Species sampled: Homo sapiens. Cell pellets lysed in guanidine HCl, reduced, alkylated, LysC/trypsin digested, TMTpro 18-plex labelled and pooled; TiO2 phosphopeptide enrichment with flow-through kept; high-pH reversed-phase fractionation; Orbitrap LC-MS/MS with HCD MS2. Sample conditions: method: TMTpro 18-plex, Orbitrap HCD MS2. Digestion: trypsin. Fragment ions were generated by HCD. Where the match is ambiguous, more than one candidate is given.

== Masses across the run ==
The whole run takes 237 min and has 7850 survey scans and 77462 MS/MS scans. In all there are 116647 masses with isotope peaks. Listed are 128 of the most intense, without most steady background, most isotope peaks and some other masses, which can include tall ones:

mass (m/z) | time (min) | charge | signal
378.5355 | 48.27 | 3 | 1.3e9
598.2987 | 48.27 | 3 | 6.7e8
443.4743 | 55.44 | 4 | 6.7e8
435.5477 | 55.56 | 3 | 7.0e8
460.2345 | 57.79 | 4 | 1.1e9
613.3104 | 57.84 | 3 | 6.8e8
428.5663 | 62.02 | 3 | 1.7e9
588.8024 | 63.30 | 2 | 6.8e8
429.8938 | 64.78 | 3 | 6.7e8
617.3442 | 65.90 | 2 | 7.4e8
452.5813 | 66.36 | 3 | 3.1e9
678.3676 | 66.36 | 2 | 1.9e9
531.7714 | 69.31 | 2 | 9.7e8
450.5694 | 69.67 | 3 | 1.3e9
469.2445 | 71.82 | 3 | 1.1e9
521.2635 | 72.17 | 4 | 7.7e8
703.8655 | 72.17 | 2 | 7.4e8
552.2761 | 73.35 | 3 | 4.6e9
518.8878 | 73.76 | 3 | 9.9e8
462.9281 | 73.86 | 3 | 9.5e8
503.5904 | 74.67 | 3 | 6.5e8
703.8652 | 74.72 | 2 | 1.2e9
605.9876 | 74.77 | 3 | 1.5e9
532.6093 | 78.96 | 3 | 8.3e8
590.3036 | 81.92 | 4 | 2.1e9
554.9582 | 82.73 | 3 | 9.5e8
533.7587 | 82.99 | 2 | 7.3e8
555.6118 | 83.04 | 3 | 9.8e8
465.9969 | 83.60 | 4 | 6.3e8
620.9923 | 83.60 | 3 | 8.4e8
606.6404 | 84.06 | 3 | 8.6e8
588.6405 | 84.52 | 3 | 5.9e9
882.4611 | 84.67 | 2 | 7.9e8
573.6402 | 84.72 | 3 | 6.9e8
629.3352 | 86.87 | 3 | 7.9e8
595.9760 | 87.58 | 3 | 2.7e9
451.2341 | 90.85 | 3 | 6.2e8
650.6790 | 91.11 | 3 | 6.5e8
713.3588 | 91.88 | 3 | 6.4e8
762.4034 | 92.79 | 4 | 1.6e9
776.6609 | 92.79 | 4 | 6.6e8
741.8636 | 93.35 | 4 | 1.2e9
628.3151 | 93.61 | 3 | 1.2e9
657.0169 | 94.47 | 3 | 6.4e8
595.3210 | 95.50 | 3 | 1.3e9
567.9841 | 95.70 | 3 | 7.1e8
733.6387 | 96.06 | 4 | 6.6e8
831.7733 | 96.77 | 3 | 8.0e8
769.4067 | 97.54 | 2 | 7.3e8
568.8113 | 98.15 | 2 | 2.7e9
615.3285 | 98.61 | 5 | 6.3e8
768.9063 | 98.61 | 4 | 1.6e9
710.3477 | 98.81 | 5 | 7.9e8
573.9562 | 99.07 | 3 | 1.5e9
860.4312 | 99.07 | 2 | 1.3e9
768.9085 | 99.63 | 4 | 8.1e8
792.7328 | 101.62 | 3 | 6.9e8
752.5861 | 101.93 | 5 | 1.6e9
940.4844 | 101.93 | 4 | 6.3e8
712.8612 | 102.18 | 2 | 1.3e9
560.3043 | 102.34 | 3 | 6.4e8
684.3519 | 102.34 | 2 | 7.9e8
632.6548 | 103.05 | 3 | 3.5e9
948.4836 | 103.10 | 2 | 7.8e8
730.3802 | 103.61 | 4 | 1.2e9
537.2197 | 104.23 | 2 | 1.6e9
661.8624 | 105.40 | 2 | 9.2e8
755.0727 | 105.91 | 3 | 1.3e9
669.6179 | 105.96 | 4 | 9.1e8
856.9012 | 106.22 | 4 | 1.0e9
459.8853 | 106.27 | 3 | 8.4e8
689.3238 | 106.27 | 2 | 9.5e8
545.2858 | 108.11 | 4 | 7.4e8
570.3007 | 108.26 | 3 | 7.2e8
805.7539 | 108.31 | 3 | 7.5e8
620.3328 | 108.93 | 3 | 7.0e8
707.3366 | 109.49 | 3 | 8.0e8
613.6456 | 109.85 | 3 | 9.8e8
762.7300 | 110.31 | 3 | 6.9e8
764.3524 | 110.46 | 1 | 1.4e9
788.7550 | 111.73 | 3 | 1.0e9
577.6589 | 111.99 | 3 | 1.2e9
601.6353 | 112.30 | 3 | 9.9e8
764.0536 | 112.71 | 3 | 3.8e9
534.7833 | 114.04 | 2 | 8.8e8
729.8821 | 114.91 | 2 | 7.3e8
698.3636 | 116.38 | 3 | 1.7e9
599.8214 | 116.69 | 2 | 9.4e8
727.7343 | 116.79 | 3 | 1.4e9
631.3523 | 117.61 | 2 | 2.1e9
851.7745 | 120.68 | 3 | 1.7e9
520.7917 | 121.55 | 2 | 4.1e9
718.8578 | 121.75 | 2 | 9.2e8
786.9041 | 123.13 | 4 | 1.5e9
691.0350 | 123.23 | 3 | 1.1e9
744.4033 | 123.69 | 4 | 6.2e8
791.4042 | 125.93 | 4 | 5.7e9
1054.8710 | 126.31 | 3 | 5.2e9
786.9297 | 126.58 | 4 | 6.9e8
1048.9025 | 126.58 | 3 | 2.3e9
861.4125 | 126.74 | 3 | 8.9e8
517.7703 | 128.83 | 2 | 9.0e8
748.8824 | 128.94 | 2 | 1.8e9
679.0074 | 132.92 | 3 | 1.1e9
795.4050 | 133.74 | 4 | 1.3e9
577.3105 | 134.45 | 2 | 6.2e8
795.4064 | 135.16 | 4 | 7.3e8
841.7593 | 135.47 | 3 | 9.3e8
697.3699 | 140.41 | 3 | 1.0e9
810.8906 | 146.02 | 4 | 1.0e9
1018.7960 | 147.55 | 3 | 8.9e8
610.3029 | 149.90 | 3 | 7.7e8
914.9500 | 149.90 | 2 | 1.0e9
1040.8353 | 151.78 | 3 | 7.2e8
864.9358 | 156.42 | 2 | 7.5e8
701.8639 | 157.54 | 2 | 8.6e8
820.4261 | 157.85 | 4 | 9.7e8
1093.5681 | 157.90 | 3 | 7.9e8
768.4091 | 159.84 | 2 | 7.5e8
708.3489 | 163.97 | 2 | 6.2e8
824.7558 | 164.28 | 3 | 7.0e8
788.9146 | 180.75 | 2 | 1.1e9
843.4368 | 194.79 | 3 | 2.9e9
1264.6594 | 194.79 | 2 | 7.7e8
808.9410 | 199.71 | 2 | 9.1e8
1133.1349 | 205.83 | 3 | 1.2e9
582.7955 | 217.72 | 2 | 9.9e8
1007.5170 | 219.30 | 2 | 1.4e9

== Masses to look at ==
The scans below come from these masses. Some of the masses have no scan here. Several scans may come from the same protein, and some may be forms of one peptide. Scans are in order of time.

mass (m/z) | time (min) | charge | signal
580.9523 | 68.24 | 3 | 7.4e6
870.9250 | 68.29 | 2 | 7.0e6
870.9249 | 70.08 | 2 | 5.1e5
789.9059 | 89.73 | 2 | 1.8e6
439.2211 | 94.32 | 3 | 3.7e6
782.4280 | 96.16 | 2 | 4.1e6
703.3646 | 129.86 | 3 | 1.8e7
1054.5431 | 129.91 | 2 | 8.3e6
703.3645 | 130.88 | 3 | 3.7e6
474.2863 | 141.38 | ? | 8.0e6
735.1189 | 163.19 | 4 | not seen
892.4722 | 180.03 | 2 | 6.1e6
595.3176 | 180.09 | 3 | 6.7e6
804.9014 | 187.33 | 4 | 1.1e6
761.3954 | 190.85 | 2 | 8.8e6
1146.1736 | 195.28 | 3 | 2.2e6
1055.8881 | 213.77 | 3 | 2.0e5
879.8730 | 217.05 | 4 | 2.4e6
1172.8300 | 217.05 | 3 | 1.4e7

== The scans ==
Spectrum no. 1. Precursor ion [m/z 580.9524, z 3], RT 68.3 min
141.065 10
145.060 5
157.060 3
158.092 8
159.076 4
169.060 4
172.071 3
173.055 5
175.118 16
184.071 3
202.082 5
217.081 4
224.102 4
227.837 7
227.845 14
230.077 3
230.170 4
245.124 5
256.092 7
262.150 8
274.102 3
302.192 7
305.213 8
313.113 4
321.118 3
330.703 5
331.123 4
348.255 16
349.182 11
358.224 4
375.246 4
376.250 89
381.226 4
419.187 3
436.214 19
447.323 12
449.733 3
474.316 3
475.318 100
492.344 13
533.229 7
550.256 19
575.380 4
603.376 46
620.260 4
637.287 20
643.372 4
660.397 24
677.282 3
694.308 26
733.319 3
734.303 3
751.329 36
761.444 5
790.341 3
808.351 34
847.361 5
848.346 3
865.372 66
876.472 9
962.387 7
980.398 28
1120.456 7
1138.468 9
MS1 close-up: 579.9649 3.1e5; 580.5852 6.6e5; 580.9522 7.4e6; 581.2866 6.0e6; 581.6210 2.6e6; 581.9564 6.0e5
Best candidate: (tmtpro)-AVQGTDGGGGSNSSSR (prob. 99%)
Protein: Oxysterol-binding protein-related protein 10 (OSBPL10, Q9BXB5)
Fragment matches: 475.318 [b(2)], 376.250 [b(1)], 865.372 [y(10)], 603.376 [b(3)], 751.329 [y(8)], 808.351 [y(9)], 980.398 [y(11)], 694.308 [y(7)], 660.397 [b(4)], 637.287 [y(6)], 436.214 [y(4)], 550.256 [y(5)], 175.118 [y(1)], 348.255 [a(1)], 447.323 [a(2)], 349.182 [y(3)], 141.065 [int. GT-H2O], 1138.468 [y(13)], 876.472 [b(6)], 262.150 [y(2)], 305.213 [intact tag], 158.092 [y(1)-NH3], 962.387 [y(11)-H2O], 256.092 [int. GTD-H2O], 533.229 [y(5)-NH3], 1120.456 [y(13)-H2O], 202.082 [int. SN], 145.060 [int. GS], 761.444 [b(5)], 173.055 [int. DG], 847.361 [y(10)-H2O], 245.124 [y(2)-NH3], 159.076 [int. GT], 643.372 [b(4)-NH3], 620.260 [y(6)-NH3], 575.380 [a(3)], 217.081 [int. TD], 331.123 [int. GTDG], 734.303 [y(8)-NH3], 184.071 [int. SN-H2O], 677.282 [y(7)-NH3], 274.102 [int. GTD], 172.071 [int. GGG], 230.077 [int. DGG], 848.346 [y(10)-NH3], 733.319 [y(8)-H2O], 790.341 [y(9)-H2O], 419.187 [y(4)-NH3]

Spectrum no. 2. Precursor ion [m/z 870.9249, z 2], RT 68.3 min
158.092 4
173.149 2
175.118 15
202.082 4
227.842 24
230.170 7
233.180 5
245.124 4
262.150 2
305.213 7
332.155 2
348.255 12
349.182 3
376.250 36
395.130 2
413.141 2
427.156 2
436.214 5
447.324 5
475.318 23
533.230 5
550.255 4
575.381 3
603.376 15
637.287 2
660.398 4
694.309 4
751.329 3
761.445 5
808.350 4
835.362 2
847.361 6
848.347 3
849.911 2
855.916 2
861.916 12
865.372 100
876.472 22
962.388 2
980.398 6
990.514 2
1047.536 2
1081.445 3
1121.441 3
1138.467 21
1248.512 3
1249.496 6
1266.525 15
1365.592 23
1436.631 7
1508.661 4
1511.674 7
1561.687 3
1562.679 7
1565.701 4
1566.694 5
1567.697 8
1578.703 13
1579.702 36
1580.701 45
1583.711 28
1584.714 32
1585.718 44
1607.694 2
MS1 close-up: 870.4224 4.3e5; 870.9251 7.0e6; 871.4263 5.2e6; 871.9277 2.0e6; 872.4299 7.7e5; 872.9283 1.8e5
Same neutral mass as scan 1, at another charge and at about the same time. Recurring here: scan 1's y(5), y(6), y(7), y(8), y(9), y(10), y(11) and y(13).
Best candidate: (tmtpro)-AVQGTDGGGGSNSSSR (prob. 99%)
Protein: Oxysterol-binding protein-related protein 10 (OSBPL10, Q9BXB5)
Fragment matches: 865.372 [y(10)], 376.250 [b(1)], 1365.592 [y(15)], 475.318 [b(2)], 876.472 [b(6)], 1138.467 [y(13)], 175.118 [y(1)], 603.376 [b(3)], 1266.525 [y(14)], 348.255 [a(1)], 861.916 [prec-H2O^2], 305.213 [intact tag], 1249.496 [y(14)-NH3], 980.398 [y(11)], 847.361 [y(10)-H2O], 533.230 [y(5)-NH3], 436.214 [y(4)], 761.445 [b(5)], 447.324 [a(2)], 158.092 [y(1)-NH3], 808.350 [y(9)], 550.255 [y(5)], 202.082 [int. SN], 694.309 [y(7)], 660.398 [b(4)], 245.124 [y(2)-NH3], 1081.445 [y(12)], 751.329 [y(8)], 848.347 [y(10)-NH3], 1121.441 [y(13)-NH3], 1248.512 [y(14)-H2O], 349.182 [y(3)], 575.381 [a(3)], 1047.536 [b(9)], 990.514 [b(8)], 262.150 [y(2)], 637.287 [y(6)], 332.155 [y(3)-NH3], 962.388 [y(11)-H2O]

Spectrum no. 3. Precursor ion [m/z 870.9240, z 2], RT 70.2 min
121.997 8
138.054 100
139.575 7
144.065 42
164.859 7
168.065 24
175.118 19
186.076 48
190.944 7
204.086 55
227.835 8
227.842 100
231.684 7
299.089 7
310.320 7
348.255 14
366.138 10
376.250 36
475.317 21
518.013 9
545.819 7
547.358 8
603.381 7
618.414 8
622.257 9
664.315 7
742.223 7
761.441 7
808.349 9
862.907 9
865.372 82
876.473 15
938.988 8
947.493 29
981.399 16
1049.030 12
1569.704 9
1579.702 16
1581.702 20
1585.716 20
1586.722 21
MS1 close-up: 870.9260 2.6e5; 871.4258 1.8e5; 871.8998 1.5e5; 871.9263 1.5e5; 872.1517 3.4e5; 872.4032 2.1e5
The same precursor as scan 2, but 2 min later. Recurring here: scan 2's b(1), b(2), b(3), b(5), b(6), y(1), y(9) and y(10).
Best candidate: (tmtpro)-AVQGTDGGGGSNSSSR (prob. 90%)
Protein: Oxysterol-binding protein-related protein 10 (OSBPL10, Q9BXB5)
Fragment matches: 865.372 [y(10)], 376.250 [b(1)], 475.317 [b(2)], 175.118 [y(1)], 876.473 [b(6)], 348.255 [a(1)], 808.349 [y(9)], 603.381 [b(3)], 761.441 [b(5)]

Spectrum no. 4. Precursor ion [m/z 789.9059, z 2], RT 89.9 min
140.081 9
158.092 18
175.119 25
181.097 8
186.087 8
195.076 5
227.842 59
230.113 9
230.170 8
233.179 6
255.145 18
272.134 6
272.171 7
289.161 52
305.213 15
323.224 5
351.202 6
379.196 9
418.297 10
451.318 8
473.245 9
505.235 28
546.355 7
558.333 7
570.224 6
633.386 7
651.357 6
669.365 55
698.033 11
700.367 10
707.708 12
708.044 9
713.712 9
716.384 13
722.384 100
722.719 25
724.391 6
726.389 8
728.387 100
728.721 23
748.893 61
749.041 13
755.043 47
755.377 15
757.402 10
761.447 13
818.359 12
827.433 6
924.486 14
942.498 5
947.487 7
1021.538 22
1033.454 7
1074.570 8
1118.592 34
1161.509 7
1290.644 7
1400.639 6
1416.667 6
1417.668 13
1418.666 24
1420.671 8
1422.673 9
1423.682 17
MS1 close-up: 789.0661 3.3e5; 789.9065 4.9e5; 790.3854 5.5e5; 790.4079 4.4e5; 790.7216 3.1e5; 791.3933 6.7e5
Best candidate: (tmtpro)-LQSQPTDTDGGR (prob. 99%)
Protein: WD repeat-containing protein 44 (WDR44, Q5JSH3)
Fragment matches: 289.161 [y(3)], 505.235 [y(5)], 175.119 [y(1)], 158.092 [y(1)-NH3], 305.213 [intact tag], 761.447 [b(4)], 818.359 [y(8)], 418.297 [b(1)], 1074.570 [b(7)], 1161.509 [y(11)], 633.386 [b(3)], 1033.454 [y(10)], 546.355 [b(2)], 1290.644 [b(9)], 272.134 [y(3)-NH3]

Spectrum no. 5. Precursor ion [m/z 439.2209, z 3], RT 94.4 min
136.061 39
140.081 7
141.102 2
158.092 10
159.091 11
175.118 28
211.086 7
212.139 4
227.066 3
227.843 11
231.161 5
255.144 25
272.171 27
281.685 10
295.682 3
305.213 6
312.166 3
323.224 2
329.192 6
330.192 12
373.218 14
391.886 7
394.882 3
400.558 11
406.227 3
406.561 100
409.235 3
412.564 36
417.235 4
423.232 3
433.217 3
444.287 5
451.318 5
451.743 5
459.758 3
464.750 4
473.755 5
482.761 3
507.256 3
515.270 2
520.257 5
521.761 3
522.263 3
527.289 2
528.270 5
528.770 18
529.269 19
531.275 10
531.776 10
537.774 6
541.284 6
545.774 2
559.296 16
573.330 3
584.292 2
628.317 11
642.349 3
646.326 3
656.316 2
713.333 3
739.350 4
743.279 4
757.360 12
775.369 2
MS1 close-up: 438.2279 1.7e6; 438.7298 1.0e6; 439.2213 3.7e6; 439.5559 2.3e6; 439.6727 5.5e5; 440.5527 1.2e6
Best candidate: (tmtpro)-RES(ph)WTPR (prob. 99%)
Protein: Zinc finger FYVE domain-containing protein 26 (ZFYVE26, Q68DK2)
Fragment matches: 406.561 [prec-H3PO4^3], 175.118 [y(1)], 272.171 [y(2)], 255.144 [y(2)-NH3], 559.296 [y(4)], 373.218 [y(3)], 757.360 [b(3)], 330.192 [b(3)-H3PO4^2], 159.091 [W immonium], 628.317 [y(5)-H3PO4], 158.092 [y(1)-NH3], 305.213 [intact tag], 541.284 [y(4)-H2O], 473.755 [b(5)-H3PO4^2], 231.161 [b(1)^2], 739.350 [b(3)-H2O], 423.232 [b(4)-H3PO4^2], 573.330 [b(2)-NH3], 433.217 [prec-H2O^3], 295.682 [b(2)^2]

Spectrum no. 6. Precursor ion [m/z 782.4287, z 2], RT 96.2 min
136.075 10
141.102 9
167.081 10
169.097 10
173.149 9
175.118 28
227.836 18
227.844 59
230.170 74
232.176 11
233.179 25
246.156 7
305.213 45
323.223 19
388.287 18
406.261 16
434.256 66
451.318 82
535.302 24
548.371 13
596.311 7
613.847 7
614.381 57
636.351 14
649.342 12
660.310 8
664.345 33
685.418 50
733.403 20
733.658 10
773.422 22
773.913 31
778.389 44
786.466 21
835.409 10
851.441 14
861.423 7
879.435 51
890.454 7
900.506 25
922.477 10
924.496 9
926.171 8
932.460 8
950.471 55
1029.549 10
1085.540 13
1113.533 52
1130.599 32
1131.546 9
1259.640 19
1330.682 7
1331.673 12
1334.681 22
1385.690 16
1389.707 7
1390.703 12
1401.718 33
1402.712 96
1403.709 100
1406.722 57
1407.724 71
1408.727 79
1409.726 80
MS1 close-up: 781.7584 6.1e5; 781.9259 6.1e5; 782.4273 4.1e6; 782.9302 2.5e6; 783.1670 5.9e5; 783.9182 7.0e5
Best candidate: (tmtpro)-ETENTAYK(tmtpro) (prob. 99%)
Protein: WD repeat-containing protein 44 (WDR44, Q5JSH3)
Fragment matches: 451.318 [y(1)], 434.256 [b(1)], 614.381 [y(2)], 950.471 [b(6)], 1113.533 [b(7)], 879.435 [b(5)], 685.418 [y(3)], 305.213 [intact tag], 778.389 [b(4)], 664.345 [b(3)], 1130.599 [y(7)], 773.913 [prec-NH3^2], 900.506 [y(5)], 535.302 [b(2)], 773.422 [prec-H2O^2], 786.466 [y(4)], 406.261 [a(1)], 636.351 [a(3)], 851.441 [a(5)], 1085.540 [a(7)], 136.075 [Y immonium], 922.477 [a(6)], 1029.549 [y(6)], 932.460 [b(6)-H2O], 861.423 [b(5)-H2O]

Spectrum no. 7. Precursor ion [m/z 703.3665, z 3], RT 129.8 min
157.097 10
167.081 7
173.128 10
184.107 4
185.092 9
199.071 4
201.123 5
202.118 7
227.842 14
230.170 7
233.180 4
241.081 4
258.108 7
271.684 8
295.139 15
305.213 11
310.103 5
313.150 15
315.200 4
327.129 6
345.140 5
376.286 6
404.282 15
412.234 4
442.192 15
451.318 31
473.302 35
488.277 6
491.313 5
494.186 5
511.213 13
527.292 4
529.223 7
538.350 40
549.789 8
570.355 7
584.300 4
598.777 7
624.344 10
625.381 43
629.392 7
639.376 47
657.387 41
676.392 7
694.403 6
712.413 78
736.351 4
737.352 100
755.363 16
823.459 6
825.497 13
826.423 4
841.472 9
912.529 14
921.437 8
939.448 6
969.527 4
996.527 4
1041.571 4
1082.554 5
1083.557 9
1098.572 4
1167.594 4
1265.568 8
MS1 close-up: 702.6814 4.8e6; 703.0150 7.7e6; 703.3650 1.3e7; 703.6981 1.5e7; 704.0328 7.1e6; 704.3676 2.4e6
Best candidate: (tmtpro)-VS(ph)PSPSQESLSSSK(tmtpro) (prob. 70%); else (tmtpro)-VSPS(ph)PSQESLSSSK(tmtpro) (prob. 30%)
Positional isomers that this scan does not fully resolve.
Protein: WD repeat-containing protein 44 (WDR44, Q5JSH3)
Fragment matches, assuming the first: 737.352 [b(4)-H2O], 712.413 [y(4)], 625.381 [y(3)], 657.387 [b(4)-H3PO4], 538.350 [y(2)], 473.302 [b(2)-H3PO4], 451.318 [y(1)], 755.363 [b(4)], 313.150 [int. PSQ], 404.282 [b(1)], 295.139 [int. PSQ-H2O], 442.192 [int. PSQE], 912.529 [y(6)], 825.497 [y(5)], 305.213 [intact tag], 157.097 [int. PS-CO], 173.128 [int. SL-CO], 185.092 [int. PS], 841.472 [b(6)-H3PO4], 921.437 [b(6)-H2O], 1265.568 [b(9)-H2O], 167.081 [int. PS-H2O], 529.223 [int. PSQES], 258.108 [int. QE], 570.355 [b(3)-H3PO4], 939.448 [b(6)], 376.286 [a(1)], 327.129 [int. SQE-H2O], 694.403 [y(4)-H2O], 201.123 [int. SL], 345.140 [int. SQE], 1041.571 [y(7)], 969.527 [b(7)-H3PO4], 1098.572 [b(8)-H3PO4]

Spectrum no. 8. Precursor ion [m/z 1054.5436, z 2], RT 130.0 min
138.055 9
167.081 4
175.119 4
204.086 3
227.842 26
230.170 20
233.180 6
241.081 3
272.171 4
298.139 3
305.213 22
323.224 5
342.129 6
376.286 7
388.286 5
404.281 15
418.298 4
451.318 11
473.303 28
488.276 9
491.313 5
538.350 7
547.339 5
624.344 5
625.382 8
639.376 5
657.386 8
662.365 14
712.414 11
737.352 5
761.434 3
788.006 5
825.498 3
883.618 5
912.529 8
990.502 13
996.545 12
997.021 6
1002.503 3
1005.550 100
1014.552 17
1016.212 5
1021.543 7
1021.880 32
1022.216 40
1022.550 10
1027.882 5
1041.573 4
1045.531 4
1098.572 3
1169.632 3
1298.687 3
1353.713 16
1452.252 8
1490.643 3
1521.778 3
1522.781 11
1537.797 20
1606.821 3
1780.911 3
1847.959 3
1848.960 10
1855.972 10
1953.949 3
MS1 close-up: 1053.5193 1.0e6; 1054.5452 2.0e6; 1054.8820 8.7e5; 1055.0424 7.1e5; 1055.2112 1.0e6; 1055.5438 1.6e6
Best candidate: (tmtpro)-VS(ph)PSPSQESLSSSK(tmtpro) (prob. 85%); else (tmtpro)-VSPS(ph)PSQESLSSSK(tmtpro) (prob. 15%)
Positional isomers that this scan does not fully resolve.
Protein: WD repeat-containing protein 44 (WDR44, Q5JSH3)
Fragment matches, assuming the first: 1005.550 [prec-H3PO4^2], 473.303 [b(2)-H3PO4], 305.213 [intact tag], 1537.797 [y(12)], 1353.713 [y(10)], 404.281 [b(1)], 712.414 [y(4)], 451.318 [y(1)], 657.386 [b(4)-H3PO4], 625.382 [y(3)], 912.529 [y(6)], 376.286 [a(1)], 538.350 [y(2)], 737.352 [b(4)-H2O], 1045.531 [prec-H2O^2], 1041.573 [y(7)], 1098.572 [b(8)-H3PO4], 1169.632 [y(8)], 1298.687 [b(10)-H3PO4], 825.498 [y(5)], 1606.821 [y(13)-H3PO4]

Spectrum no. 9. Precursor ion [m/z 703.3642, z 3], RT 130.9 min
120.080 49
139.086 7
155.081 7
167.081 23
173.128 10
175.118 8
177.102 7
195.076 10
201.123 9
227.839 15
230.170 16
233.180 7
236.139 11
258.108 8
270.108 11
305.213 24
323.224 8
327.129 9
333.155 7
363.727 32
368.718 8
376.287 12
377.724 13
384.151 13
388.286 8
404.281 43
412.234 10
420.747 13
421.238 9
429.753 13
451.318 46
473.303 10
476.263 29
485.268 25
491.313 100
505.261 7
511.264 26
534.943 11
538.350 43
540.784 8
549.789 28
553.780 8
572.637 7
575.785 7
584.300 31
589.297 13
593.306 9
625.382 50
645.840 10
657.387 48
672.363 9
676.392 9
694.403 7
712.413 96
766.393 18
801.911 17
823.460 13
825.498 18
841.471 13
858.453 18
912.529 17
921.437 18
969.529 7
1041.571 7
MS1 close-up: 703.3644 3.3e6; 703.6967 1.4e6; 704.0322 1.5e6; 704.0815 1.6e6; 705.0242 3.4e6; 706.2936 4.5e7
Same neutral mass as scan 8, at another charge. A modification may sit on another residue here, which would move the fragments between the two sites. The peaks in common include that scan's b(1), y(1), y(2), y(3), y(4), y(5), y(6) and y(7).
Best candidate: (tmtpro)-VSPS(ph)PSQESLSSSK(tmtpro) (prob. 98%)
Protein: WD repeat-containing protein 44 (WDR44, Q5JSH3)
Fragment matches: 491.313 [b(2)], 712.413 [y(4)], 625.382 [y(3)], 657.387 [b(4)-H3PO4], 451.318 [y(1)], 538.350 [y(2)], 404.281 [b(1)], 305.213 [intact tag], 921.437 [b(6)-H2O], 825.498 [y(5)], 912.529 [y(6)], 841.471 [b(6)-H3PO4], 376.287 [a(1)], 173.128 [int. SL-CO], 473.303 [b(2)-H2O], 201.123 [int. SL], 258.108 [int. QE], 1041.571 [y(7)], 694.403 [y(4)-H2O], 969.529 [b(7)-H3PO4]

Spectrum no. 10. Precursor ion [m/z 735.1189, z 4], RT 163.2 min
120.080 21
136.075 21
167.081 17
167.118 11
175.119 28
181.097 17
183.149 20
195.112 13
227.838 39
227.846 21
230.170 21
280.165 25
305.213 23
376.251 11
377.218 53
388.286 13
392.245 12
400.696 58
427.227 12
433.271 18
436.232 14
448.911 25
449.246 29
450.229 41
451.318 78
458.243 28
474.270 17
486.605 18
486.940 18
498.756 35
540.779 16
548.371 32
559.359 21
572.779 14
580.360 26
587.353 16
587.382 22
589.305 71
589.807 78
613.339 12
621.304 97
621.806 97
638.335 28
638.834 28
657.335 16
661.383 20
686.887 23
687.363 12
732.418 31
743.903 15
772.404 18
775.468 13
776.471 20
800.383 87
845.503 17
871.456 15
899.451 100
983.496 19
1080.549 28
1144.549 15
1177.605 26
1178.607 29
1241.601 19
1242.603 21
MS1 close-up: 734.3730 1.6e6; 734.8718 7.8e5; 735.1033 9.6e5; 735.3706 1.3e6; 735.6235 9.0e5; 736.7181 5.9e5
Best candidate: (tmtpro)-AGHDDVPPLS(ph)PLLPPM(ox)QNNQIQR (prob. 90%)
Protein: Suppressor of cytokine signaling 6 (SOCS6, O14544)
Fragment matches: 899.451 [b(6)], 621.806 [y(10)^2 M+1], 621.304 [y(10)^2], 800.383 [b(5)], 589.807 [y(10)-CH4SO^2 M+1], 589.305 [y(10)-CH4SO^2], 400.696 [b(5)^2], 450.229 [b(6)^2], 498.756 [b(7)^2], 1178.607 [y(10)-CH4SO M+1], 638.834 [b(10)-H3PO4^2 M+1], 638.335 [b(10)-H3PO4^2], 175.119 [y(1)], 1080.549 [y(9)-CH4SO], 1177.605 [y(10)-CH4SO], 305.213 [intact tag], 1242.603 [y(10) M+1], 1241.601 [y(10)], 983.496 [y(8)-CH4SO], 433.271 [b(2)], 772.404 [y(6)], 540.779 [y(9)-CH4SO^2], 1144.549 [y(9)], 871.456 [a(6)], 572.779 [y(9)^2], 376.251 [b(1)]

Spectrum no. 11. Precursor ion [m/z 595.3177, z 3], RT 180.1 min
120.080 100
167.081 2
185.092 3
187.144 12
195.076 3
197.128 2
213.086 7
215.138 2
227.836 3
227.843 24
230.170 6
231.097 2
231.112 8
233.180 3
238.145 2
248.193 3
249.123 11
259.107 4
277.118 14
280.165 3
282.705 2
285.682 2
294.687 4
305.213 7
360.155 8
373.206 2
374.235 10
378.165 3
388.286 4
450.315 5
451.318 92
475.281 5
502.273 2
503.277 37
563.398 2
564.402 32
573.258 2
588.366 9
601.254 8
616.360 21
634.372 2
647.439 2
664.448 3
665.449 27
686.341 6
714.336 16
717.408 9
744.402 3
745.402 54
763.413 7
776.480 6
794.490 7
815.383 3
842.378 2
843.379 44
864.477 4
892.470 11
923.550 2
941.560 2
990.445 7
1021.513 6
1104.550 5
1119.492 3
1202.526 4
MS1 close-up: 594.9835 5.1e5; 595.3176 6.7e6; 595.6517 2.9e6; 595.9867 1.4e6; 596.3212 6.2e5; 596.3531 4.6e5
Best candidate: (tmtpro)-S(ph)ELEFETLK(tmtpro) (prob. 99%)
Protein: WD repeat-containing protein 44 (WDR44, Q5JSH3)
Fragment matches: 120.080 [F immonium], 451.318 [y(1)], 745.402 [b(4)-H3PO4], 843.379 [b(4)], 503.277 [b(2)-H3PO4], 564.402 [y(2)], 665.449 [y(3)], 616.360 [b(3)-H3PO4], 714.336 [b(3)], 277.118 [int. EF], 187.144 [int. TL-CO], 892.470 [b(5)-H3PO4], 249.123 [int. EF-CO], 360.155 [int. FET-H2O], 601.254 [b(2)], 794.490 [y(4)], 990.445 [b(5)], 213.086 [int. ET-H2O], 305.213 [intact tag], 1021.513 [b(6)-H3PO4], 776.480 [y(4)-H2O], 686.341 [a(3)], 259.107 [int. EF-H2O], 1202.526 [b(7)-H2O], 1119.492 [b(6)], 815.383 [a(4)], 378.165 [int. FET], 573.258 [a(2)], 923.550 [y(5)-H2O], 197.128 [int. TL-H2O], 215.138 [int. TL], 941.560 [y(5)], 282.705 [y(2)^2], 647.439 [y(3)-H2O], 231.097 [int. ET]

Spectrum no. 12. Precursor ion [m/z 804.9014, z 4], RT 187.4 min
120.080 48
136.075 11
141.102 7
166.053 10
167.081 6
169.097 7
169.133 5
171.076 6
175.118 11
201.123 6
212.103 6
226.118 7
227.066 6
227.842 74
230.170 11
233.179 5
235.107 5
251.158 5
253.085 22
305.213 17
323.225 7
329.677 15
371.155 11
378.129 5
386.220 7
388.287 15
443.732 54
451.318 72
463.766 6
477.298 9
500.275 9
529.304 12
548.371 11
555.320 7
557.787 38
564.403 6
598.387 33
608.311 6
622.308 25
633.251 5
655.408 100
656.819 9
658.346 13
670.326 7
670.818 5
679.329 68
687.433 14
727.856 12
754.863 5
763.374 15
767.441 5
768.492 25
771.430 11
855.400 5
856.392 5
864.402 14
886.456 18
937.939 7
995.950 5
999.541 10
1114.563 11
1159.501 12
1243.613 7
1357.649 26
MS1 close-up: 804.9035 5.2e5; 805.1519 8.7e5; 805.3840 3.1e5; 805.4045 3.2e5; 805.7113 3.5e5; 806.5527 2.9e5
Best candidate: (tmtpro)-SHELDIDENPASDFDDSGSLLGFK(tmtpro) (prob. 99%)
Protein: Trimethylguanosine synthase (TGS1, Q96RS0)
Fragment matches: 655.408 [y(3)], 451.318 [y(1)], 679.329 [b(9)^2], 443.732 [b(5)^2], 120.080 [F immonium], 557.787 [b(7)^2], 598.387 [y(2)], 1357.649 [b(9)], 768.492 [y(4)], 622.308 [b(8)^2], 886.456 [b(5)], 305.213 [intact tag], 763.374 [b(11)^2], 329.677 [b(3)^2], 864.402 [b(13)^2], 658.346 [b(3)], 529.304 [b(2)], 727.856 [b(10)^2], 1159.501 [b(19)-H2O^2], 771.430 [b(4)], 1114.563 [b(7)], 371.155 [int. PASD], 999.541 [b(6)], 500.275 [b(6)^2], 141.102 [int. PA-CO], 386.220 [b(4)^2], 1243.613 [b(8)], 937.939 [b(14)^2], 169.097 [int. PA], 670.326 [b(9)-H2O^2], 201.123 [int. SL], 212.103 [int. NP], 633.251 [int. PASDFD], 670.818 [b(9)-NH3^2], 754.863 [b(11)-NH3^2], 378.129 [int. DFD], 855.400 [b(13)-H2O^2]

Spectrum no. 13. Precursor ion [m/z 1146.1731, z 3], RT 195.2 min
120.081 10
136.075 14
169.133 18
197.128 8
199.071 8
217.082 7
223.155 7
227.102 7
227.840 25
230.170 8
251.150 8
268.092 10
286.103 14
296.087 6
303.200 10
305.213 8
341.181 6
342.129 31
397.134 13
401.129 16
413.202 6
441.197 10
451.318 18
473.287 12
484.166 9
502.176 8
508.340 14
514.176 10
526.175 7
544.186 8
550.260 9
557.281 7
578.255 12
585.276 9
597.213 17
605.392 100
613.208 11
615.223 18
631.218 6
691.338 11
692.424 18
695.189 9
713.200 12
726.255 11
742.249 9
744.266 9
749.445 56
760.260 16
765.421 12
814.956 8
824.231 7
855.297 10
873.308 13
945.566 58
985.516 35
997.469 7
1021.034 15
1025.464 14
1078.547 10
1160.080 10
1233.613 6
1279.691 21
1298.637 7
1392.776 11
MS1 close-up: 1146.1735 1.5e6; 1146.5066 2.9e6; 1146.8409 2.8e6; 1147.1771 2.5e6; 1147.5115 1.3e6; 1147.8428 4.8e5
Best candidate: (ac)-ASES(ph)DTEEFYDAPEDVHLGGGYPVGSPGK(tmtpro) (prob. 65%); else (ac)-AS(ph)ESDTEEFYDAPEDVHLGGGYPVGSPGK(tmtpro) (prob. 30%)
Positional isomers that this scan does not fully resolve.
Protein: WD repeat-containing protein 44 (WDR44, Q5JSH3)
Fragment matches, assuming the first: 605.392 [y(3)], 945.566 [y(7)], 749.445 [y(5)], 985.516 [y(17)^2], 342.129 [int. PED], 1279.691 [y(11)], 615.223 [b(6)-H3PO4], 169.133 [int. PV-CO], 692.424 [y(4)], 451.318 [y(1)], 1021.034 [y(18)^2], 136.075 [Y immonium], 508.340 [y(2)], 873.308 [b(8)-H3PO4], 473.287 [y(7)^2], 713.200 [b(6)], 765.421 [y(13)^2], 578.255 [int. PEDVH], 691.338 [int. PEDVHL], 1392.776 [y(12)], 1078.547 [y(19)^2], 441.197 [int. PEDV], 1160.080 [y(20)^2], 120.081 [F immonium], 303.200 [y(3)^2], 514.176 [b(5)-H3PO4], 744.266 [b(7)-H3PO4], 695.189 [b(6)-H2O], 197.128 [int. PV], 251.150 [int. HL], 199.071 [int. SE-H2O], 814.956 [y(14)^2], 305.213 [intact tag], 217.082 [int. SE], 824.231 [b(7)-H2O], 227.102 [int. PE], 223.155 [int. HL-CO], 1233.613 [y(21)^2], 341.181 [int. PVGS]

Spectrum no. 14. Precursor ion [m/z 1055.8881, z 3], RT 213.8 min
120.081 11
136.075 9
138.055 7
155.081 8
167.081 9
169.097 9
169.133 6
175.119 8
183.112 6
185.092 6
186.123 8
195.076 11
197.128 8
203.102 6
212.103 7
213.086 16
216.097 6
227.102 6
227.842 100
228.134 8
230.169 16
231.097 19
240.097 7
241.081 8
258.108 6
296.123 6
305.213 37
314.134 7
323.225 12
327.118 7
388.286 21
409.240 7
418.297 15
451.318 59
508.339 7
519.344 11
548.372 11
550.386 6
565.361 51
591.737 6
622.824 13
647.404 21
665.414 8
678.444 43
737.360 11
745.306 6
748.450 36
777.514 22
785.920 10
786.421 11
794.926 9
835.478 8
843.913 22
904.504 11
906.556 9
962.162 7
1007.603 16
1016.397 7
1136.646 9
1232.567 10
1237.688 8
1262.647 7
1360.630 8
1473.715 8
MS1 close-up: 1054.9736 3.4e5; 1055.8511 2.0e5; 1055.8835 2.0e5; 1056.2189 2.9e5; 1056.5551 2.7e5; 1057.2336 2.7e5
Best candidate: (tmtpro)-LTQTSS(ph)TEQLNVLETETEVLNK(tmtpro) (prob. 60%); else (tmtpro)-LTQTSST(ph)EQLNVLETETEVLNK(tmtpro) (prob. 20%); else (tmtpro)-LTQTS(ph)STEQLNVLETETEVLNK(tmtpro) (prob. 15%)
Positional isomers that this scan does not fully resolve.
Protein: WD repeat-containing protein 44 (WDR44, Q5JSH3)
Fragment matches, assuming the first: 451.318 [y(1)], 565.361 [y(2)], 678.444 [y(3)], 305.213 [intact tag], 748.450 [b(4)], 777.514 [y(4)], 647.404 [b(3)], 1007.603 [y(6)], 418.297 [b(1)], 519.344 [b(2)], 904.504 [b(6)-H3PO4], 1232.567 [b(8)], 906.556 [y(5)], 1136.646 [y(7)], 1473.715 [b(10)], 1360.630 [b(9)], 835.478 [b(5)], 1237.688 [y(8)], 1262.647 [b(9)-H3PO4]

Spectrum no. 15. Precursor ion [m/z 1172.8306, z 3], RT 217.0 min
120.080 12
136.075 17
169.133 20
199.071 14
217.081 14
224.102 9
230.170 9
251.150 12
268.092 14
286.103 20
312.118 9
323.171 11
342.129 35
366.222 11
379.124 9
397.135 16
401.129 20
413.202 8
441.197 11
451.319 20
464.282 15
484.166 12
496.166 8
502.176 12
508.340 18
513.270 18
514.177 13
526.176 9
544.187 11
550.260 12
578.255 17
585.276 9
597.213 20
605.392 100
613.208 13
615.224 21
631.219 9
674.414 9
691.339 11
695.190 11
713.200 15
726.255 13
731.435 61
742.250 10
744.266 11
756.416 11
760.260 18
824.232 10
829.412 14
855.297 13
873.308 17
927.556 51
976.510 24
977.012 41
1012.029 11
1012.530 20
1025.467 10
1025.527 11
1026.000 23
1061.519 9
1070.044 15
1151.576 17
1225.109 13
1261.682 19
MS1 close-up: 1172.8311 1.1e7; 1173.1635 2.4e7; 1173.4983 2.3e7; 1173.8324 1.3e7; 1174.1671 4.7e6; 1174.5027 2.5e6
Best candidate: (ac)-ASES(ph)DTEEFYDAPEDVHLGGGYPVGS(ph)PGK(tmtpro) (prob. 55%); else (ac)-AS(ph)ESDTEEFYDAPEDVHLGGGYPVGS(ph)PGK(tmtpro) (prob. 40%)
Positional isomers that this scan does not fully resolve.
Protein: WD repeat-containing protein 44 (WDR44, Q5JSH3)
Fragment matches, assuming the first: 605.392 [y(3)], 731.435 [y(5)-H3PO4], 927.556 [y(7)-H3PO4], 977.012 [y(17)-H3PO4^2 M+1], 342.129 [int. PED], 976.510 [y(17)-H3PO4^2], 615.224 [b(6)-H3PO4], 1012.530 [y(18)-H3PO4^2 M+1], 451.319 [y(1)], 1261.682 [y(11)-H3PO4], 513.270 [y(7)^2], 508.340 [y(2)], 136.075 [Y immonium], 873.308 [b(8)-H3PO4], 578.255 [int. PEDVH], 464.282 [y(7)-H3PO4^2], 713.200 [b(6)], 829.412 [y(5)], 217.081 [int. SE], 199.071 [int. SE-H2O], 514.177 [b(5)-H3PO4], 120.080 [F immonium], 251.150 [int. HL], 756.416 [y(13)-H3PO4^2], 691.339 [int. PEDVHL], 441.197 [int. PEDV], 695.190 [b(6)-H2O], 1025.527 [y(7)], 366.222 [y(5)-H3PO4^2], 744.266 [b(7)-H3PO4], 1012.029 [y(18)-H3PO4^2], 824.232 [b(7)-H2O], 312.118 [b(3)-H2O], 674.414 [y(4)-H3PO4]

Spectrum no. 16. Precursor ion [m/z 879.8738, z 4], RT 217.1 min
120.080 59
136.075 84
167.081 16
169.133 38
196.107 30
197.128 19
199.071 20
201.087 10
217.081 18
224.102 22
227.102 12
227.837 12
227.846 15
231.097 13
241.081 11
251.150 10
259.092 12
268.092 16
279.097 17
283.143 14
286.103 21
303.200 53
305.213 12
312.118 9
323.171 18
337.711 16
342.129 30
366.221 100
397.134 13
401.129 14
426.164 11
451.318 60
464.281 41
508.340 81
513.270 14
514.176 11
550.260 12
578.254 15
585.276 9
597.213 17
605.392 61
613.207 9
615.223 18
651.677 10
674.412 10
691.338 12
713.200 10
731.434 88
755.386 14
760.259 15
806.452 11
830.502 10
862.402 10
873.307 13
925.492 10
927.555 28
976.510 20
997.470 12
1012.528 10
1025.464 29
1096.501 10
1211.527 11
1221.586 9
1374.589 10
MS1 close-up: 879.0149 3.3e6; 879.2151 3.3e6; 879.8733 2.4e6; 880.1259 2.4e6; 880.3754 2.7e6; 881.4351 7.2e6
Best candidate: (ac)-ASES(ph)DTEEFYDAPEDVHLGGGYPVGS(ph)PGK(tmtpro) (prob. 75%); else (ac)-ASESDT(ph)EEFYDAPEDVHLGGGYPVGS(ph)PGK(tmtpro) (prob. 10%); else (ac)-AS(ph)ESDTEEFYDAPEDVHLGGGYPVGS(ph)PGK(tmtpro) (prob. 5%)
Positional isomers that this scan does not fully resolve.
Protein: WD repeat-containing protein 44 (WDR44, Q5JSH3)
Fragment matches, assuming the first: 366.221 [y(5)-H3PO4^2], 731.434 [y(5)-H3PO4], 136.075 [Y immonium], 508.340 [y(2)], 605.392 [y(3)], 451.318 [y(1)], 120.080 [F immonium], 303.200 [y(3)^2], 464.281 [y(7)-H3PO4^2], 169.133 [int. PV-CO], 342.129 [int. PED], 927.555 [y(7)-H3PO4], 199.071 [int. SE-H2O], 976.510 [y(17)-H3PO4^2], 197.128 [int. PV], 217.081 [int. SE], 615.223 [b(6)-H3PO4], 279.097 [int. YD], 337.711 [y(4)-H3PO4^2], 578.254 [int. PEDVH], 513.270 [y(7)^2], 231.097 [int. TE], 873.307 [b(8)-H3PO4], 227.102 [int. PE], 305.213 [intact tag], 259.092 [int. EE], 691.338 [int. PEDVHL], 241.081 [int. EE-H2O], 514.176 [b(5)-H3PO4], 426.164 [int. FYD], 830.502 [y(6)-H3PO4], 674.412 [y(4)-H3PO4], 201.087 [b(2)], 251.150 [int. HL], 713.200 [b(6)], 312.118 [b(3)-H2O]

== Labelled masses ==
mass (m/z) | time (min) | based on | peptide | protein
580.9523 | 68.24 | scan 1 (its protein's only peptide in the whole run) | (tmtpro)-AVQGTDGGGGSNSSSR | OSBPL10 (rests on one peptide)
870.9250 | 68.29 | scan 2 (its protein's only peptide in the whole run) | (tmtpro)-AVQGTDGGGGSNSSSR | OSBPL10 (rests on one peptide)
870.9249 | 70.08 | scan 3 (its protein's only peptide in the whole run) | (tmtpro)-AVQGTDGGGGSNSSSR | OSBPL10 (rests on one peptide)
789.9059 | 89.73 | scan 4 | (tmtpro)-LQSQPTDTDGGR | WDR44
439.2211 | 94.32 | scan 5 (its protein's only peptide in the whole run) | (tmtpro)-RES(ph)WTPR | ZFYVE26 (rests on one peptide)
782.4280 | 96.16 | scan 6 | (tmtpro)-ETENTAYK(tmtpro) | WDR44
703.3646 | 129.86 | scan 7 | (tmtpro)-VS(ph)PSPSQESLSSSK(tmtpro) (site uncertain) | WDR44
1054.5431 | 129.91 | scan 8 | (tmtpro)-VS(ph)PSPSQESLSSSK(tmtpro) (site uncertain) | WDR44
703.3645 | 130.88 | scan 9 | (tmtpro)-VSPS(ph)PSQESLSSSK(tmtpro) | WDR44
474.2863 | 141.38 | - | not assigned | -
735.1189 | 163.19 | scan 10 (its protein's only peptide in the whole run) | (tmtpro)-AGHDDVPPLS(ph)PLLPPM(ox)QNNQIQR | SOCS6 (rests on one peptide)
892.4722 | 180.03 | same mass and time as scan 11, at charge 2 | (tmtpro)-S(ph)ELEFETLK(tmtpro) | WDR44
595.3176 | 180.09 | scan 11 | (tmtpro)-S(ph)ELEFETLK(tmtpro) | WDR44
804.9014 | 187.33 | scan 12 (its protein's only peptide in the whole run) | (tmtpro)-SHELDIDENPASDFDDSGSLLGFK(tmtpro) | TGS1 (rests on one peptide)
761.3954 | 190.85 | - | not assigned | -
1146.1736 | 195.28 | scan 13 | (ac)-ASES(ph)DTEEFYDAPEDVHLGGGYPVGSPGK(tmtpro) (site uncertain) | WDR44
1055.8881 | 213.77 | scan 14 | (tmtpro)-LTQTSS(ph)TEQLNVLETETEVLNK(tmtpro) (site uncertain) | WDR44
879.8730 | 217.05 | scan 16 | (ac)-ASES(ph)DTEEFYDAPEDVHLGGGYPVGS(ph)PGK(tmtpro) (site uncertain) | WDR44
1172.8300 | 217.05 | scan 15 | (ac)-ASES(ph)DTEEFYDAPEDVHLGGGYPVGS(ph)PGK(tmtpro) (site uncertain) | WDR44

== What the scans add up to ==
- Scans 4, 6, 7, 8, 9, 11, 13, 14, 15 and 16: 6 peptides of WD repeat-containing protein 44 (WDR44, Q5JSH3). These scans cover residues 2-30, 38-45, 157-178, 262-270, 409-420 and 560-573 of its 913 residues.